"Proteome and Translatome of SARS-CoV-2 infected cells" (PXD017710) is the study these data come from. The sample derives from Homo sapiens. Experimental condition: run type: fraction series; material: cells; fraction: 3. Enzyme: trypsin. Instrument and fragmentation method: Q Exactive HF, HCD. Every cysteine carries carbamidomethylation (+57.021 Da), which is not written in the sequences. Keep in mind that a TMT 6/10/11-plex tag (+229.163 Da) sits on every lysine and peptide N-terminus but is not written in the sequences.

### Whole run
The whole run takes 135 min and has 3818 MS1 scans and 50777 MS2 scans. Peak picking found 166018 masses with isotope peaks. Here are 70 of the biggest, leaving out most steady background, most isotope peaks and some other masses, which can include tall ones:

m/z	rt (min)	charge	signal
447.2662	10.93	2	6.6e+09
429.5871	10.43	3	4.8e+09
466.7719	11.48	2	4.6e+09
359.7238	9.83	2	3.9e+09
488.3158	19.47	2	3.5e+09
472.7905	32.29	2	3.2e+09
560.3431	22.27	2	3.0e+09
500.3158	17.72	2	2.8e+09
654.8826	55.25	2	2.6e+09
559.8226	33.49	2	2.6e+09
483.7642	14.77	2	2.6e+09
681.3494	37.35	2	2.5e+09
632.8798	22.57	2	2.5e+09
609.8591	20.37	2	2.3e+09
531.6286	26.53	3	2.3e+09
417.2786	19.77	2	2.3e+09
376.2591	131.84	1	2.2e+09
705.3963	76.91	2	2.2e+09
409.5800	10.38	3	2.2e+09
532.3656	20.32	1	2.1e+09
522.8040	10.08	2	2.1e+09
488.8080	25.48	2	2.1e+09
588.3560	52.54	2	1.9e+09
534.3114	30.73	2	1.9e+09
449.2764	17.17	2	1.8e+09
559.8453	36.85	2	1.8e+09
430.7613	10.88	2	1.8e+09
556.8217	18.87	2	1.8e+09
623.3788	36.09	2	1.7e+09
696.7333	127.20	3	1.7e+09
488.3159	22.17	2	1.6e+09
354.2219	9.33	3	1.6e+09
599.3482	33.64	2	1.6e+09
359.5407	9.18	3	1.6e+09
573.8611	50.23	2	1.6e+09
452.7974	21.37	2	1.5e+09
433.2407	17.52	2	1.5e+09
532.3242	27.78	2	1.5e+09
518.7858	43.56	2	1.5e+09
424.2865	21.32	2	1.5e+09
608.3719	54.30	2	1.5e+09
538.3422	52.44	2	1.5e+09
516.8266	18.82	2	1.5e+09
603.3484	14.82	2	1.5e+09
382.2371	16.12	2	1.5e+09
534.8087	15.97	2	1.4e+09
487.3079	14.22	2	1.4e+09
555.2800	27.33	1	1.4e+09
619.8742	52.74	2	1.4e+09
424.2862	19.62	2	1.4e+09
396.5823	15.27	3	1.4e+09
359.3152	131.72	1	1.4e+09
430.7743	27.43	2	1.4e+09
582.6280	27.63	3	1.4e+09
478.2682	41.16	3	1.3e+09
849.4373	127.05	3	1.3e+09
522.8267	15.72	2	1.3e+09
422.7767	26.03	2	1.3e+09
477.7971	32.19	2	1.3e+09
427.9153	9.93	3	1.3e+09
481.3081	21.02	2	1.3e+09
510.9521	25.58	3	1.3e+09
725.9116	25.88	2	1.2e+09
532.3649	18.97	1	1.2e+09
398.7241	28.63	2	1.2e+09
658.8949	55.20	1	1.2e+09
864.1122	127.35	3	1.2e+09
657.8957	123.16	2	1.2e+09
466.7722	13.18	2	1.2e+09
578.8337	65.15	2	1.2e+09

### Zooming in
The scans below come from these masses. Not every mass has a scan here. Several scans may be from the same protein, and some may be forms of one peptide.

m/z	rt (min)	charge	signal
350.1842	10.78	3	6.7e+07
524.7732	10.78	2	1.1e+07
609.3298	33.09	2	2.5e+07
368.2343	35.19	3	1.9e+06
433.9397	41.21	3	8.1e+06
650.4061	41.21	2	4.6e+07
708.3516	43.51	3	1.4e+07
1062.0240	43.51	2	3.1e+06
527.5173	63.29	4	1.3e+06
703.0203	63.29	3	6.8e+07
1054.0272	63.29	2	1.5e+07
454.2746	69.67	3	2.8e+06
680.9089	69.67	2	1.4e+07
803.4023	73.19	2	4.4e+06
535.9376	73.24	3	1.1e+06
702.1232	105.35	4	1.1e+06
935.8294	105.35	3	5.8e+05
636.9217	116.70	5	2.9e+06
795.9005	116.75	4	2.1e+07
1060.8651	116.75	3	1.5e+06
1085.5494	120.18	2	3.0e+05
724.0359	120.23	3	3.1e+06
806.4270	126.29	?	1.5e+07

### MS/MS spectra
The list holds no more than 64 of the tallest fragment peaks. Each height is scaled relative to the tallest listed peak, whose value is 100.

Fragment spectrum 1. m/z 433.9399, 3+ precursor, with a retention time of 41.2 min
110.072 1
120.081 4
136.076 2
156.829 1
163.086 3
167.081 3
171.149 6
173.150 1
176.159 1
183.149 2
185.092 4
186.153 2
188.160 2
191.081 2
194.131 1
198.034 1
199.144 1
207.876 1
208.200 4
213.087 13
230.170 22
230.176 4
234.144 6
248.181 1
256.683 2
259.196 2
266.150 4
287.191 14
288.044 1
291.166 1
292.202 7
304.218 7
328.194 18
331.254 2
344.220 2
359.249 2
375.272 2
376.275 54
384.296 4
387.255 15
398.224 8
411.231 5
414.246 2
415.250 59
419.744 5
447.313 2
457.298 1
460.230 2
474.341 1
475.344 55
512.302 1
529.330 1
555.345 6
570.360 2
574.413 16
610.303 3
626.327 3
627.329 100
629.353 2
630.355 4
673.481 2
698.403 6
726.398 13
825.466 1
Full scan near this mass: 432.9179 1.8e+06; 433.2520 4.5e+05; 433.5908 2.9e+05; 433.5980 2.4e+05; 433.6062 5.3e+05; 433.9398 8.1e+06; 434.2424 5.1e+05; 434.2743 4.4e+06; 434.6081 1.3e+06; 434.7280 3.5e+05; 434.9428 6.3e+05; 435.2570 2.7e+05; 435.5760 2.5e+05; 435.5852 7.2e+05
Fragment annotation:
  171.149 VV-CO internal
  185.092 PD-CO internal
  199.144 VV internal
  213.087 PD internal
  230.170 intact tag
  259.196 a_1
  287.191 b_1
  359.249 y_1-NH3
  376.275 y_1
  387.255 a_2
  398.224 b_2-NH3
  415.250 b_2
  475.344 y_2
  512.302 b_3
  574.413 y_3
  610.303 b_4-NH3
  627.329 b_4
  673.481 y_4
  698.403 a_5
  726.398 b_5
  825.466 b_6
ID: GQPDVVVK
Assignment confidence: 99%
Protein: Acetyl-CoA acetyltransferase, mitochondrial (ACAT1, P24752)

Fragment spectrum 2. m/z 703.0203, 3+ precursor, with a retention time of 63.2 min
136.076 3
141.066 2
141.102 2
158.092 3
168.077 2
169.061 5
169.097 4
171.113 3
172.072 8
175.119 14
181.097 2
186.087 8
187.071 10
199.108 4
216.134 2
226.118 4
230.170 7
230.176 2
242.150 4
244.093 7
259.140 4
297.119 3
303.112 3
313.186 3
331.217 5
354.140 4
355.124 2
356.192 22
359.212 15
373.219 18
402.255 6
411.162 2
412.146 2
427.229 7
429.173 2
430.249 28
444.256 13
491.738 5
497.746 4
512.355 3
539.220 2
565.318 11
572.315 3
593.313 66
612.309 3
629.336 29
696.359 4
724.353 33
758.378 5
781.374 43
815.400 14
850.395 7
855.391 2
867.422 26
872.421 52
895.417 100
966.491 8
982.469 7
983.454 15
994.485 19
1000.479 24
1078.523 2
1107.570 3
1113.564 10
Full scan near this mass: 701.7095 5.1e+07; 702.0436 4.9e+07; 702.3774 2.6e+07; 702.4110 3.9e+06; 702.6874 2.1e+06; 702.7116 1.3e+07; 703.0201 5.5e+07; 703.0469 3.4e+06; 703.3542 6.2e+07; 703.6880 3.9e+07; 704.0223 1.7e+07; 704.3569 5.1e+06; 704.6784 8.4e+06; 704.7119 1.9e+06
Fragment annotation:
  136.076 Y immonium
  141.102 AP-CO internal
  158.092 y_1-NH3
  169.061 GE-H2O internal
  169.097 AP internal
  171.113 PT-CO internal
  172.072 GN internal
  175.119 y_1
  181.097 PT-H2O internal
  186.087 QG internal
  187.071 GE internal
  199.108 PT internal
  230.170 intact tag
  242.150 LQ internal
  244.093 GGE internal
  259.140 y_2-NH3
  303.112 MGN internal
  331.217 a_1
  356.192 y_3-NH3
  359.212 b_1
  373.219 y_3
  402.255 a_2
  427.229 y_4-NH3
  430.249 b_2
  444.256 y_4
  491.738 y_10-H2O++
  565.318 a_3
  572.315 y_5
  593.313 b_3
  612.309 y_6-NH3
  629.336 y_6
  696.359 a_4
  724.353 b_4
  758.378 y_7
  781.374 b_5
  815.400 y_8
  855.391 y_9-NH3
  867.422 a_6
  872.421 y_9
  895.417 b_6
  966.491 a_7
  982.469 y_10-H2O
  983.454 y_10-NH3
  994.485 b_7
  1000.479 y_10
  1107.570 b_8
  1113.564 y_11
ID: EAYMGNVLQGGEGQAPTR
Assignment confidence: 99%
Protein: Acetyl-CoA acetyltransferase, mitochondrial (ACAT1, P24752)

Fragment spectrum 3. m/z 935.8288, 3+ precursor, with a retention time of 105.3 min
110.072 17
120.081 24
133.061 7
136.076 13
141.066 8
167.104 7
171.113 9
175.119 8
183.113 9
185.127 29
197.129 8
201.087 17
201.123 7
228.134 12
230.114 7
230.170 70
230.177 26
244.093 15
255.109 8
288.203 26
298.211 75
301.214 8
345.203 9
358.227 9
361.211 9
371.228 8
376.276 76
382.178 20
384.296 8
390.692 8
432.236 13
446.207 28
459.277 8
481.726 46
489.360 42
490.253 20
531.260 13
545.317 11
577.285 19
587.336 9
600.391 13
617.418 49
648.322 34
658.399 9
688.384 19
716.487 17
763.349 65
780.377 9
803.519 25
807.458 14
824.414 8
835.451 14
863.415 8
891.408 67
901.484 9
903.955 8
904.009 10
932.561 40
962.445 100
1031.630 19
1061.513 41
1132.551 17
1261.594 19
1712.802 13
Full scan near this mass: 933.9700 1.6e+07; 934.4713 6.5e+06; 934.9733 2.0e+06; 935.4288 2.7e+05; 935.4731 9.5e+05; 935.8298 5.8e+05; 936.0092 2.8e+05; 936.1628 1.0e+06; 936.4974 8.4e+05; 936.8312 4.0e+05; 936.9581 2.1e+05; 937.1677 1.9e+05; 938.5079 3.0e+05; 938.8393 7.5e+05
Fragment annotation:
  171.113 AV internal
  201.087 AE internal
  228.134 LN internal
  230.114 TQ internal
  230.170 intact tag
  244.093 DQ internal
  361.211 b_1
  376.276 y_1
  489.360 y_2
  490.253 b_2
  577.285 b_3
  600.391 y_3-NH3
  617.418 y_3
  648.322 b_4
  716.487 y_4
  763.349 b_5
  803.519 y_5
  863.415 a_6
  891.408 b_6
  932.561 y_6
  962.445 b_7
  1031.630 y_7
  1061.513 b_8
  1132.551 b_9
  1261.594 b_10
ID: MESADQAVAELNGTQVESVQLK
Assignment confidence: 99%
Protein: Negative elongation factor E (NELFE, P18615)

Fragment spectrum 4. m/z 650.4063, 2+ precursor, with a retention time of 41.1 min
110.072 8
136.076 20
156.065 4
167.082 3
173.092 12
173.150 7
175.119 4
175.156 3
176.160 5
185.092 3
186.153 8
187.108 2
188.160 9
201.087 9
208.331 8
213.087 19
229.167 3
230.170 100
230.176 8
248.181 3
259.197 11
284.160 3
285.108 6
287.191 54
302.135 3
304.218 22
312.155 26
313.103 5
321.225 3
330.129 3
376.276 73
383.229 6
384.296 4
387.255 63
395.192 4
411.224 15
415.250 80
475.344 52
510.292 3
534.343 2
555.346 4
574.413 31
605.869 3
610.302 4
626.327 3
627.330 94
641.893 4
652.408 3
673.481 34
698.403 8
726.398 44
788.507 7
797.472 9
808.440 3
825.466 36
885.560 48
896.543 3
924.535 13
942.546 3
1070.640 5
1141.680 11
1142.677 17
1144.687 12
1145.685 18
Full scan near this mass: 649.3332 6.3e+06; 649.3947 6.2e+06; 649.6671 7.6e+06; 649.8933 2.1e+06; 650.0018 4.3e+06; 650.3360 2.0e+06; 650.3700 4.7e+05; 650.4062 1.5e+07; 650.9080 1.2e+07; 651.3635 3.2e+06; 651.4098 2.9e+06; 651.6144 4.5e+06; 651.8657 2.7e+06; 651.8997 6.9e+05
Same neutral mass as scan 1, at another charge and at about the same time. The peaks in common include scan 1's b_2, b_4, b_5, b_6, y_1, y_2, y_3 and y_4.
Fragment annotation:
  185.092 PD-CO internal
  213.087 PD internal
  230.170 intact tag
  259.197 a_1
  287.191 b_1
  312.155 PDV internal
  376.276 y_1
  387.255 a_2
  411.224 PDVV internal
  415.250 b_2
  475.344 y_2
  510.292 PDVVV internal
  574.413 y_3
  610.302 b_4-NH3
  627.330 b_4
  641.893 precursor-NH3++
  673.481 y_4
  698.403 a_5
  726.398 b_5
  788.507 y_5
  797.472 a_6
  808.440 b_6-NH3
  825.466 b_6
  885.560 y_6
  896.543 a_7
  924.535 b_7
ID: GQPDVVVK
Assignment confidence: 99%
Protein: Acetyl-CoA acetyltransferase, mitochondrial (ACAT1, P24752)

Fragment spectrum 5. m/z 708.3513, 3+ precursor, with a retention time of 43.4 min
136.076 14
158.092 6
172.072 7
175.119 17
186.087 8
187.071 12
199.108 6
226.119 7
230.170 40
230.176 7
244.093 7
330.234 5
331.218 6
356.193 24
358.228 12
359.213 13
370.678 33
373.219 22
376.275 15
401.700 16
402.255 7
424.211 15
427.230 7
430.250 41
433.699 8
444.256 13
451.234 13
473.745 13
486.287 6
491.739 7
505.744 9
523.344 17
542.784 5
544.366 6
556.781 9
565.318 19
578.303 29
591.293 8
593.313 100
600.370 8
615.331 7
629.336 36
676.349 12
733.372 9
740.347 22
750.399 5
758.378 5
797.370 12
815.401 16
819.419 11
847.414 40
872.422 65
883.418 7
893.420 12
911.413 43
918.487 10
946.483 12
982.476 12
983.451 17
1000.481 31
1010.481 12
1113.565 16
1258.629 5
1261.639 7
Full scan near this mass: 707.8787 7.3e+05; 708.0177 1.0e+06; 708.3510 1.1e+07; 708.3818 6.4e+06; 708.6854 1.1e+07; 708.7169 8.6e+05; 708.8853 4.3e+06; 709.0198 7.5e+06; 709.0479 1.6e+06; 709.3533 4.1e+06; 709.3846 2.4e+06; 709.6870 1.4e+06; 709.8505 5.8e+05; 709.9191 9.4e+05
Against scan 2, the neutral mass is about 15.99 Da heavier. Recurring here: scan 2's y_3, y_4, y_6, y_7, y_8, y_9, y_10 and y_11. Shifted by that mass: that scan's b_4 to 740.347, b_5 to 797.370, b_6 to 911.413, b_7 to 1010.481.
Fragment annotation:
  136.076 Y immonium
  158.092 y_1-NH3
  172.072 GN internal
  175.119 y_1
  186.087 QG internal
  187.071 GE internal
  199.108 PT internal
  230.170 intact tag
  244.093 GGE internal
  331.218 a_1
  356.193 y_3-NH3
  359.213 b_1
  373.219 y_3
  402.255 a_2
  427.230 y_4-NH3
  430.250 b_2
  444.256 y_4
  491.739 y_10-H2O++
  565.318 a_3
  593.313 b_3
  629.336 y_6
  676.349 b_4-CH4SO
  733.372 b_5-CH4SO
  740.347 b_4
  758.378 y_7
  797.370 b_5
  815.401 y_8
  847.414 b_6-CH4SO
  872.422 y_9
  883.418 a_6
  911.413 b_6
  946.483 b_7-CH4SO
  982.476 y_10-H2O
  983.451 y_10-NH3
  1000.481 y_10
  1010.481 b_7
  1113.565 y_11
ID: EAYM[Oxidation]GNVLQGGEGQAPTR
Assignment confidence: 99%
Protein: Acetyl-CoA acetyltransferase, mitochondrial (ACAT1, P24752)

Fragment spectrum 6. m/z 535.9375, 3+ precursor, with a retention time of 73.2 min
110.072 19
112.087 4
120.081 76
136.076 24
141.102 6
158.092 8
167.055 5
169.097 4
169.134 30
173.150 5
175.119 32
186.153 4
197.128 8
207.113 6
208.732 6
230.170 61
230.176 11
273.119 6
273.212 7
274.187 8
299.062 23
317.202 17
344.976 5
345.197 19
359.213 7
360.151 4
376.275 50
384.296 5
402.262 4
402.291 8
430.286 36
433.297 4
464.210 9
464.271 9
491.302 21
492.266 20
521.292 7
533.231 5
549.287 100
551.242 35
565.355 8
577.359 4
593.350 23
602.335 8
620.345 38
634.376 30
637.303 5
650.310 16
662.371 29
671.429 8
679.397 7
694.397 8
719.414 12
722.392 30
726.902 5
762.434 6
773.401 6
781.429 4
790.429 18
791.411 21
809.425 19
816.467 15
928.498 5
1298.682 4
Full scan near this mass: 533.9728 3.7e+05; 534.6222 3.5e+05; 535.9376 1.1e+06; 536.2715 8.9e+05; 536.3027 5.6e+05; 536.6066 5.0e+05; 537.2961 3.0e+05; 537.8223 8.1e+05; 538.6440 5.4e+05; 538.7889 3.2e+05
Fragment annotation:
  112.087 R-NH3 immonium
  120.081 F immonium
  136.076 Y immonium
  158.092 y_1-NH3
  175.119 y_1
  230.170 intact tag
  273.119 y_2-NH3
  317.202 b_1
  360.151 y_3-NH3
  402.291 a_2
  430.286 b_2
  464.210 y_4
  533.231 y_5-H2O
  551.242 y_5
  565.355 a_3
  593.350 b_3
  650.310 y_6
  694.397 a_4
  722.392 b_4
  781.429 a_5
  791.411 b_5-H2O
  809.425 b_5
ID: SLYESFVSSSDR
Assignment confidence: 99%
Protein: Negative elongation factor E (NELFE, P18615)
Another precursor seems to contribute: DFGIQPVEDK (3+), giving y_1 376.275, y_2 491.302, b_2 492.266, b_3 549.287, y_3 620.345, b_4 662.371, y_4 719.414, b_5 790.429, y_5 816.467

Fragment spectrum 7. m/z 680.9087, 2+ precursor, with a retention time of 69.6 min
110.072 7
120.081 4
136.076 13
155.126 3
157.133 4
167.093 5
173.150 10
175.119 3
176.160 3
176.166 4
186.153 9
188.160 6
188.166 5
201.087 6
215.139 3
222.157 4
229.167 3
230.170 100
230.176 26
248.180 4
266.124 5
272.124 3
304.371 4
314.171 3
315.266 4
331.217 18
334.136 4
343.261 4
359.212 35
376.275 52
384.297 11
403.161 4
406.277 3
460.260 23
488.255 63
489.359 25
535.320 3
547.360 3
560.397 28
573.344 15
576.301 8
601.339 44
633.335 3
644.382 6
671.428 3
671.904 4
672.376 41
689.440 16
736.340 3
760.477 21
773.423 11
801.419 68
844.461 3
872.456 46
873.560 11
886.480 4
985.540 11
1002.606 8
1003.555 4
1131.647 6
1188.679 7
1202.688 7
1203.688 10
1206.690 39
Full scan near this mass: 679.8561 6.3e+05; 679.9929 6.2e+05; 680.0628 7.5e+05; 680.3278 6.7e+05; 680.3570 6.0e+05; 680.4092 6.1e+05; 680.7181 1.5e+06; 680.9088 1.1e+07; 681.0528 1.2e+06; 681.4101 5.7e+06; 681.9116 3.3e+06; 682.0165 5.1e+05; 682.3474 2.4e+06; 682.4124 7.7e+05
Fragment annotation:
  201.087 AE internal
  230.170 intact tag
  272.124 AEA internal
  314.171 ELA internal
  331.217 a_1
  359.212 b_1
  376.275 y_1
  460.260 a_2
  488.255 b_2
  489.359 y_2
  560.397 y_3
  573.344 a_3
  601.339 b_3
  644.382 a_4
  671.428 y_4-H2O
  671.904 precursor-H2O++
  672.376 b_4
  689.440 y_4
  760.477 y_5
  773.423 a_5
  801.419 b_5
  844.461 a_6
  872.456 b_6
  873.560 y_6
  985.540 b_7
  1002.606 y_7
ID: EELAEALK
Assignment confidence: 99%
Protein: DNA replication licensing factor MCM4 (MCM4, P33991)

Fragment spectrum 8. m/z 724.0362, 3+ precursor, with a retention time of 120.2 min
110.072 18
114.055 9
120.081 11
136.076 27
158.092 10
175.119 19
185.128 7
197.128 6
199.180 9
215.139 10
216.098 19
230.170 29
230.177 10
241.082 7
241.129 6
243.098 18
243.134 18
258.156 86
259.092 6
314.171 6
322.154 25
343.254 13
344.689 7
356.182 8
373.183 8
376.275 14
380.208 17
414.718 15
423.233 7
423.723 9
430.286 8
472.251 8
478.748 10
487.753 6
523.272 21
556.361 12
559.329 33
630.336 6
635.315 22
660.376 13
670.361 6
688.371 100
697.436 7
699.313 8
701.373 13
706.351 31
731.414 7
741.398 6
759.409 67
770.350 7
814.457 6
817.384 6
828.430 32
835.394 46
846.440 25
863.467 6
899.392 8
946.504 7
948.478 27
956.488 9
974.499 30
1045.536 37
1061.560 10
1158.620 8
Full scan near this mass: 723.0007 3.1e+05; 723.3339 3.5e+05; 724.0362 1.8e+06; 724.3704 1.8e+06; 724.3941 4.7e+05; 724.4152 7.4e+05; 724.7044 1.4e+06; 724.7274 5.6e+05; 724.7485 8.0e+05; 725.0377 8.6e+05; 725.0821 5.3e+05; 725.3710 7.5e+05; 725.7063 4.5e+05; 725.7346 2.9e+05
Fragment annotation:
  136.076 Y immonium
  158.092 y_1-NH3
  175.119 y_1
  185.128 AL internal
  215.139 IE-CO internal
  216.098 SQ internal
  230.170 intact tag
  241.082 EE-H2O internal
  243.134 IE internal
  258.156 y_2-CH4SO
  259.092 EE internal
  314.171 IEA internal
  322.154 y_2
  343.254 b_1
  373.183 y_3-CH4SO
  430.286 b_2
  472.251 y_4-CH4SO
  559.329 b_3
  635.315 y_5-CH4SO
  660.376 a_4
  670.361 b_4-H2O
  688.371 b_4
  699.313 y_5
  706.351 y_12++
  731.414 a_5
  741.398 b_5-H2O
  759.409 b_5
  770.350 y_6
  828.430 b_6-H2O
  835.394 y_7-CH4SO
  846.440 b_6
  899.392 y_7
  946.504 a_7
  948.478 y_8-CH4SO
  956.488 b_7-H2O
  974.499 b_7
  1045.536 b_8
  1061.560 y_9-CH4SO
  1158.620 b_9
ID: LSEEASQALIEAYVDM[Oxidation]R
Assignment confidence: 99%
Protein: DNA replication licensing factor MCM4 (MCM4, P33991)

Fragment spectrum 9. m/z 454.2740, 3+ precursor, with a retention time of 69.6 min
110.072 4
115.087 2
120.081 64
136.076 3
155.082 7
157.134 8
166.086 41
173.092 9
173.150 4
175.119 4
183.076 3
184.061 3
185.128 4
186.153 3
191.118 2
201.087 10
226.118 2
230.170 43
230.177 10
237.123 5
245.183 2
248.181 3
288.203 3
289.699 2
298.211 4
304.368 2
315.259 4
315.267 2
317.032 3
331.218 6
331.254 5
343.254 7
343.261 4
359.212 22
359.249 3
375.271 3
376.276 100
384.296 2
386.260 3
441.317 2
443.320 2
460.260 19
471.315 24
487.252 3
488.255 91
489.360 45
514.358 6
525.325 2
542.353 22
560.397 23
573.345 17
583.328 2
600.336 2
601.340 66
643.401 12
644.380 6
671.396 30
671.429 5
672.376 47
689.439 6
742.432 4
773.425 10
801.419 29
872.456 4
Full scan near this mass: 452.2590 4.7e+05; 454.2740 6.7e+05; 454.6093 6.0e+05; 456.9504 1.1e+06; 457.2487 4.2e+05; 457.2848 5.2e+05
Same neutral mass as scan 7, at another charge and at about the same time. The peaks in common include that scan's b_3, b_4, b_5, b_6, y_1, y_2, y_3 and y_4.
Fragment annotation:
  157.134 LA-CO internal
  173.092 AE-CO internal
  183.076 AE-H2O internal
  185.128 LA internal
  201.087 AE internal
  230.170 intact tag
  245.183 y_2++
  331.218 a_1
  359.212 b_1
  359.249 y_1-NH3
  376.276 y_1
  460.260 a_2
  488.255 b_2
  489.360 y_2
  560.397 y_3
  573.345 a_3
  583.328 b_3-H2O
  601.340 b_3
  644.380 a_4
  671.429 y_4-H2O
  672.376 b_4
  689.439 y_4
  773.425 a_5
  801.419 b_5
  872.456 b_6
ID: EELAEALK
Assignment confidence: 99%
Protein: DNA replication licensing factor MCM4 (MCM4, P33991)

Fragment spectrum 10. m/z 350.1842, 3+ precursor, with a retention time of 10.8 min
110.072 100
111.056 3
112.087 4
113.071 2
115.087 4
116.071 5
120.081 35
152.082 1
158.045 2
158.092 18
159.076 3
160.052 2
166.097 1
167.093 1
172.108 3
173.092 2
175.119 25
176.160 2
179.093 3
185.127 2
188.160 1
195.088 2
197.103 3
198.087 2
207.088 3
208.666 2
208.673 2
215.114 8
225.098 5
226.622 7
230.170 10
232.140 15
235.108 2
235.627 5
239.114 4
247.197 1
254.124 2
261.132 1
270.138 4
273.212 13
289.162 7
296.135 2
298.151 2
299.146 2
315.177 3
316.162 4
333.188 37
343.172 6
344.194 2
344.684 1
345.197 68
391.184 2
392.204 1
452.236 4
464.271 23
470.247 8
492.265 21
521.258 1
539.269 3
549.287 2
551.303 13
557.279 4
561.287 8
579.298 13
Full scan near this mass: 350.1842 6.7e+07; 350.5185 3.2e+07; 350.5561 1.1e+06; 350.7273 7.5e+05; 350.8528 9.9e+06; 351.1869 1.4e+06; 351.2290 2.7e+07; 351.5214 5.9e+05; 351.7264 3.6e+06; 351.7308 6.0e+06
Fragment annotation:
  110.072 H immonium
  112.087 R-NH3 immonium
  120.081 F immonium
  158.092 y_1-NH3
  159.076 TG internal
  175.119 y_1
  197.103 SH-CO internal
  207.088 SH-H2O internal
  215.114 y_2-NH3
  225.098 SH internal
  226.622 y_4-H2O++
  230.170 intact tag
  232.140 y_2
  235.108 FS internal
  235.627 y_4++
  239.114 HT internal
  270.138 y_5-H2O++
  296.135 HTG internal
  315.177 y_3-H2O
  316.162 y_3-NH3
  333.188 y_3
  345.197 b_1
  452.236 y_4-H2O
  464.271 a_2
  470.247 y_4
  492.265 b_2
  539.269 y_5-H2O
  551.303 a_3
  557.279 y_5
  561.287 b_3-H2O
  579.298 b_3
ID: DFSHTGR
Assignment confidence: 99%
Protein: DNA replication licensing factor MCM4 (MCM4, P33991)

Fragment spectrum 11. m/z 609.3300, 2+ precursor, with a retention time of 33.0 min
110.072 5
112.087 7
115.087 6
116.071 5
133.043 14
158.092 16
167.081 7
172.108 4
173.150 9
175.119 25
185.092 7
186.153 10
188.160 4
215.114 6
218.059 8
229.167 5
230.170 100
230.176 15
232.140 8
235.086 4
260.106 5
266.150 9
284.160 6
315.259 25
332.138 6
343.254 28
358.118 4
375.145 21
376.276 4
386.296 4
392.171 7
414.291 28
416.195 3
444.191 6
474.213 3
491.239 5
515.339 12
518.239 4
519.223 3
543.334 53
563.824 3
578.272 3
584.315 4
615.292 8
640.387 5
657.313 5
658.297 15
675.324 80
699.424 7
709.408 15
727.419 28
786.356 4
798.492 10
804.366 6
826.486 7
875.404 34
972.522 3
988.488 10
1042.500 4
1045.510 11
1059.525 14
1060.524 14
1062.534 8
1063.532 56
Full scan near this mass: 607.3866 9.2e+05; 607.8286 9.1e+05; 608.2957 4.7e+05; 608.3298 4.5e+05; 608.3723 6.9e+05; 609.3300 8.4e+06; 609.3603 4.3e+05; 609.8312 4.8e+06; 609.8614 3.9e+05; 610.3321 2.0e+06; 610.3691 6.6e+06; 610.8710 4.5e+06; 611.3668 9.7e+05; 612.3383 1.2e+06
Fragment annotation:
  112.087 R-NH3 immonium
  133.043 C(cam) immonium
  158.092 y_1-NH3
  167.081 PS-H2O internal
  175.119 y_1
  185.092 PS internal
  215.114 y_2-NH3
  218.059 CG internal
  230.170 intact tag
  232.140 y_2
  260.106 VC internal
  266.150 PSV-H2O internal
  284.160 PSV internal
  315.259 a_1
  343.254 b_1
  375.145 y_3-NH3
  386.296 a_2
  392.171 y_3
  414.291 b_2
  444.191 PSVC internal
  474.213 y_4-NH3
  491.239 y_4
  515.339 a_3
  543.334 b_3
  578.272 y_5
  640.387 b_4
  657.313 y_6-H2O
  658.297 y_6-NH3
  675.324 y_6
  699.424 a_5
  709.408 b_5-H2O
  727.419 b_5
  786.356 y_7-H2O
  798.492 a_6
  804.366 y_7
  826.486 b_6
  875.404 y_8
ID: IAEPSVCGR
Assignment confidence: 99%
Protein: DNA replication licensing factor MCM4 (MCM4, P33991)

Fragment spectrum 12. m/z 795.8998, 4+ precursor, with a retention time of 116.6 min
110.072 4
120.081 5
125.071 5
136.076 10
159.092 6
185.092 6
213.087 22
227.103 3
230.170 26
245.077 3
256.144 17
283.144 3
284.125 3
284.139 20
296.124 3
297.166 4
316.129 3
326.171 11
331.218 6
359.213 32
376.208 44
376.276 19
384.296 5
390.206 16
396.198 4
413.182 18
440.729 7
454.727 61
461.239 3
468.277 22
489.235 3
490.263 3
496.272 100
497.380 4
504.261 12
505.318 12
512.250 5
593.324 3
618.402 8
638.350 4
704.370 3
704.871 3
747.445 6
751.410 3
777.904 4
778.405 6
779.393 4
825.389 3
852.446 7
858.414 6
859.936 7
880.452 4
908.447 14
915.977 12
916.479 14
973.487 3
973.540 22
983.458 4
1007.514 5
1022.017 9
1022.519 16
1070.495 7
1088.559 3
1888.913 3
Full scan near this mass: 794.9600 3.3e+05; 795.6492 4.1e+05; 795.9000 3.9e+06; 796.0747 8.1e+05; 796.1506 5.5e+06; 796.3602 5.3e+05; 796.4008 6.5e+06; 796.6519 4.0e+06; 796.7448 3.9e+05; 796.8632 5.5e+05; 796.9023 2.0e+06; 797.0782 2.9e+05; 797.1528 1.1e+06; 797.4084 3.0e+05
Fragment annotation:
  110.072 H immonium
  120.081 F immonium
  136.076 Y immonium
  159.092 W immonium
  185.092 PD-CO internal
  213.087 PD internal
  227.103 PE internal
  230.170 intact tag
  256.144 PW-CO internal
  284.139 PW internal
  297.166 b_3++
  316.129 WE internal
  326.171 PDL internal
  331.218 a_1
  359.213 b_1
  376.276 y_1
  390.206 b_4++
  413.182 PWE internal
  454.727 b_5++
  468.277 a_2
  489.235 PDLY internal
  496.272 b_2
  504.261 b_6++
  505.318 y_2
  512.250 PWEV internal
  593.324 b_3
  618.402 y_3
  704.370 y_9++
  704.871 y_9++ 13C
  747.445 y_4
  777.904 y_10++
  778.405 y_10++ 13C
  880.452 a_5
  908.447 b_5
  915.977 y_12++
  916.479 y_12++ 13C
  973.487 y_13++
  973.540 y_6
  1007.514 b_6
  1022.017 y_14++
  1022.519 y_14++ 13C
  1088.559 y_7
ID: EHPWEVMPDLYFYRDPEEIEK
Assignment confidence: 99%
Protein: Small ribosomal subunit protein uS2B (RPSA2, A0A8I5KQE6) (or a close relative)

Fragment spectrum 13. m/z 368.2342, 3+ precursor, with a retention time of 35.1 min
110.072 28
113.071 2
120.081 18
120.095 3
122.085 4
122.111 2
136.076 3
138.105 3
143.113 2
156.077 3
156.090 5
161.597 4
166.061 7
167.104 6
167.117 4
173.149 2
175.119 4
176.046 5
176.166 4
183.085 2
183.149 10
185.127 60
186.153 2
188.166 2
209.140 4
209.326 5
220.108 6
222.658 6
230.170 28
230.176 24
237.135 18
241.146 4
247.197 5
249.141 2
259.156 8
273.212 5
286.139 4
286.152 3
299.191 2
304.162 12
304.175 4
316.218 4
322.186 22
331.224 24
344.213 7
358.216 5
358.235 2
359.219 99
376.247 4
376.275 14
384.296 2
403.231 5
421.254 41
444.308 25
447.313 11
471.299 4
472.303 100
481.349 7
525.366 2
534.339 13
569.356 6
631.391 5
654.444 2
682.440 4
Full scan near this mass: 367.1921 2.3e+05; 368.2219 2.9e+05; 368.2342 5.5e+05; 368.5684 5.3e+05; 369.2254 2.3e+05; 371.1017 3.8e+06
Fragment annotation:
  120.081 F immonium
  161.597 y_2++
  175.119 y_1
  230.170 intact tag
  259.156 y_4-NH3++
  304.175 y_2-H2O
  322.186 y_2
  421.254 y_3
  444.308 a_2
  472.303 b_2
  534.339 y_4
  569.356 b_3
  631.391 y_5
  682.440 b_4
ID: ELPLVFR
Assignment confidence: 45%
Other candidates: ELLPVFR (30%)
The peaks leave doubt about the order of one residue pair.

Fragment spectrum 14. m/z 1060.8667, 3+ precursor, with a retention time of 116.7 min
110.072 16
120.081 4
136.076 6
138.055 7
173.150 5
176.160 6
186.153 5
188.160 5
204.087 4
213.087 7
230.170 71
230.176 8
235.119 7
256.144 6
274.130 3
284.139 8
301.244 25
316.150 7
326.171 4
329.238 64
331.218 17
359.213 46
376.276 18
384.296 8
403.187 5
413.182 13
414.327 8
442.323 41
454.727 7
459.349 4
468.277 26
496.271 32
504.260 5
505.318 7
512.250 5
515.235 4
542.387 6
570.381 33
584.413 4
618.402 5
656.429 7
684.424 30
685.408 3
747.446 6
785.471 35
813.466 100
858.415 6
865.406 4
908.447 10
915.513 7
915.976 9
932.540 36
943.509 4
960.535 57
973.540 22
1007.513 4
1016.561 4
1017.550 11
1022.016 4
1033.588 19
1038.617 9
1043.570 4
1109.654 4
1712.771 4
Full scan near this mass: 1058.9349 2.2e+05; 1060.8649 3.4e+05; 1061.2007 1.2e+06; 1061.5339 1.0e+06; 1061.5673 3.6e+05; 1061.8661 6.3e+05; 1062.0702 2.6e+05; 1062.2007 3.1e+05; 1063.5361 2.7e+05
Same neutral mass as scan 12, at another charge and at about the same time. The peaks in common include that scan's b_6++, y_1, y_2, y_3, y_4, y_6, y_12++ and y_14++.
Fragment annotation:
  110.072 H immonium
  120.081 F immonium
  136.076 Y immonium
  230.170 intact tag
  326.171 PDL internal
  331.218 a_1
  359.213 b_1
  376.276 y_1
  413.182 PWE internal
  454.727 b_5++
  468.277 a_2
  496.271 b_2
  504.260 b_6++
  505.318 y_2
  512.250 PWEV internal
  618.402 y_3
  747.446 y_4
  908.447 b_5
  915.976 y_12++
  973.540 y_6
  1007.513 b_6
  1022.016 y_14++
ID: EHPWEVMPDLYFYRDPEEIEK
Assignment confidence: 99%
Protein: Small ribosomal subunit protein uS2B (RPSA2, A0A8I5KQE6) (or a close relative)

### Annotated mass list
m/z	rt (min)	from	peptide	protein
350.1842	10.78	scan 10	DFSHTGR	MCM4
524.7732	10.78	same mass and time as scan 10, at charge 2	DFSHTGR	MCM4
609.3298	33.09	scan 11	IAEPSVCGR	MCM4
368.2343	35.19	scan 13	ELPLVFR (only a guess)	-
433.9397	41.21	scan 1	GQPDVVVK	ACAT1
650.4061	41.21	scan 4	GQPDVVVK	ACAT1
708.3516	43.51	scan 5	EAYM[Oxidation]GNVLQGGEGQAPTR	ACAT1
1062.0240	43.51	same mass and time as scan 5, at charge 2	EAYM[Oxidation]GNVLQGGEGQAPTR	ACAT1
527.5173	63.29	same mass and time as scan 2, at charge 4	EAYMGNVLQGGEGQAPTR	ACAT1
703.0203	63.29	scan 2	EAYMGNVLQGGEGQAPTR	ACAT1
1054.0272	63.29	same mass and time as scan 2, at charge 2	EAYMGNVLQGGEGQAPTR	ACAT1
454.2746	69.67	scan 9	EELAEALK	MCM4
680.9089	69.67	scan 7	EELAEALK	MCM4
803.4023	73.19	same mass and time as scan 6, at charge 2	SLYESFVSSSDR	NELFE
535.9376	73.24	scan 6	SLYESFVSSSDR	NELFE
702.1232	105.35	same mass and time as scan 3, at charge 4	MESADQAVAELNGTQVESVQLK	NELFE
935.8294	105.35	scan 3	MESADQAVAELNGTQVESVQLK	NELFE
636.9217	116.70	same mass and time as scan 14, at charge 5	EHPWEVMPDLYFYRDPEEIEK	RPSA2 (or a close relative)
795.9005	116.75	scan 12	EHPWEVMPDLYFYRDPEEIEK	RPSA2 (or a close relative)
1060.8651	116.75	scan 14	EHPWEVMPDLYFYRDPEEIEK	RPSA2 (or a close relative)
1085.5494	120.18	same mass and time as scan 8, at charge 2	LSEEASQALIEAYVDM[Oxidation]R	MCM4
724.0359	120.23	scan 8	LSEEASQALIEAYVDM[Oxidation]R	MCM4
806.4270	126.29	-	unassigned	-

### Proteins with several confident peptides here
- Scans 1, 2, 4 and 5: 2 peptides of Acetyl-CoA acetyltransferase, mitochondrial (ACAT1, P24752). These scans cover residues 88-105 and 244-251 of its 427 residues.
- Scans 3 and 6: 2 peptides of Negative elongation factor E (NELFE, P18615). These scans cover residues 131-142 and 305-326 of its 380 residues.
- Scans 7, 8, 9, 10 and 11: 4 peptides of DNA replication licensing factor MCM4 (MCM4, P33991). These scans cover residues 322-330, 491-497, 702-718 and 799-806 of its 863 residues.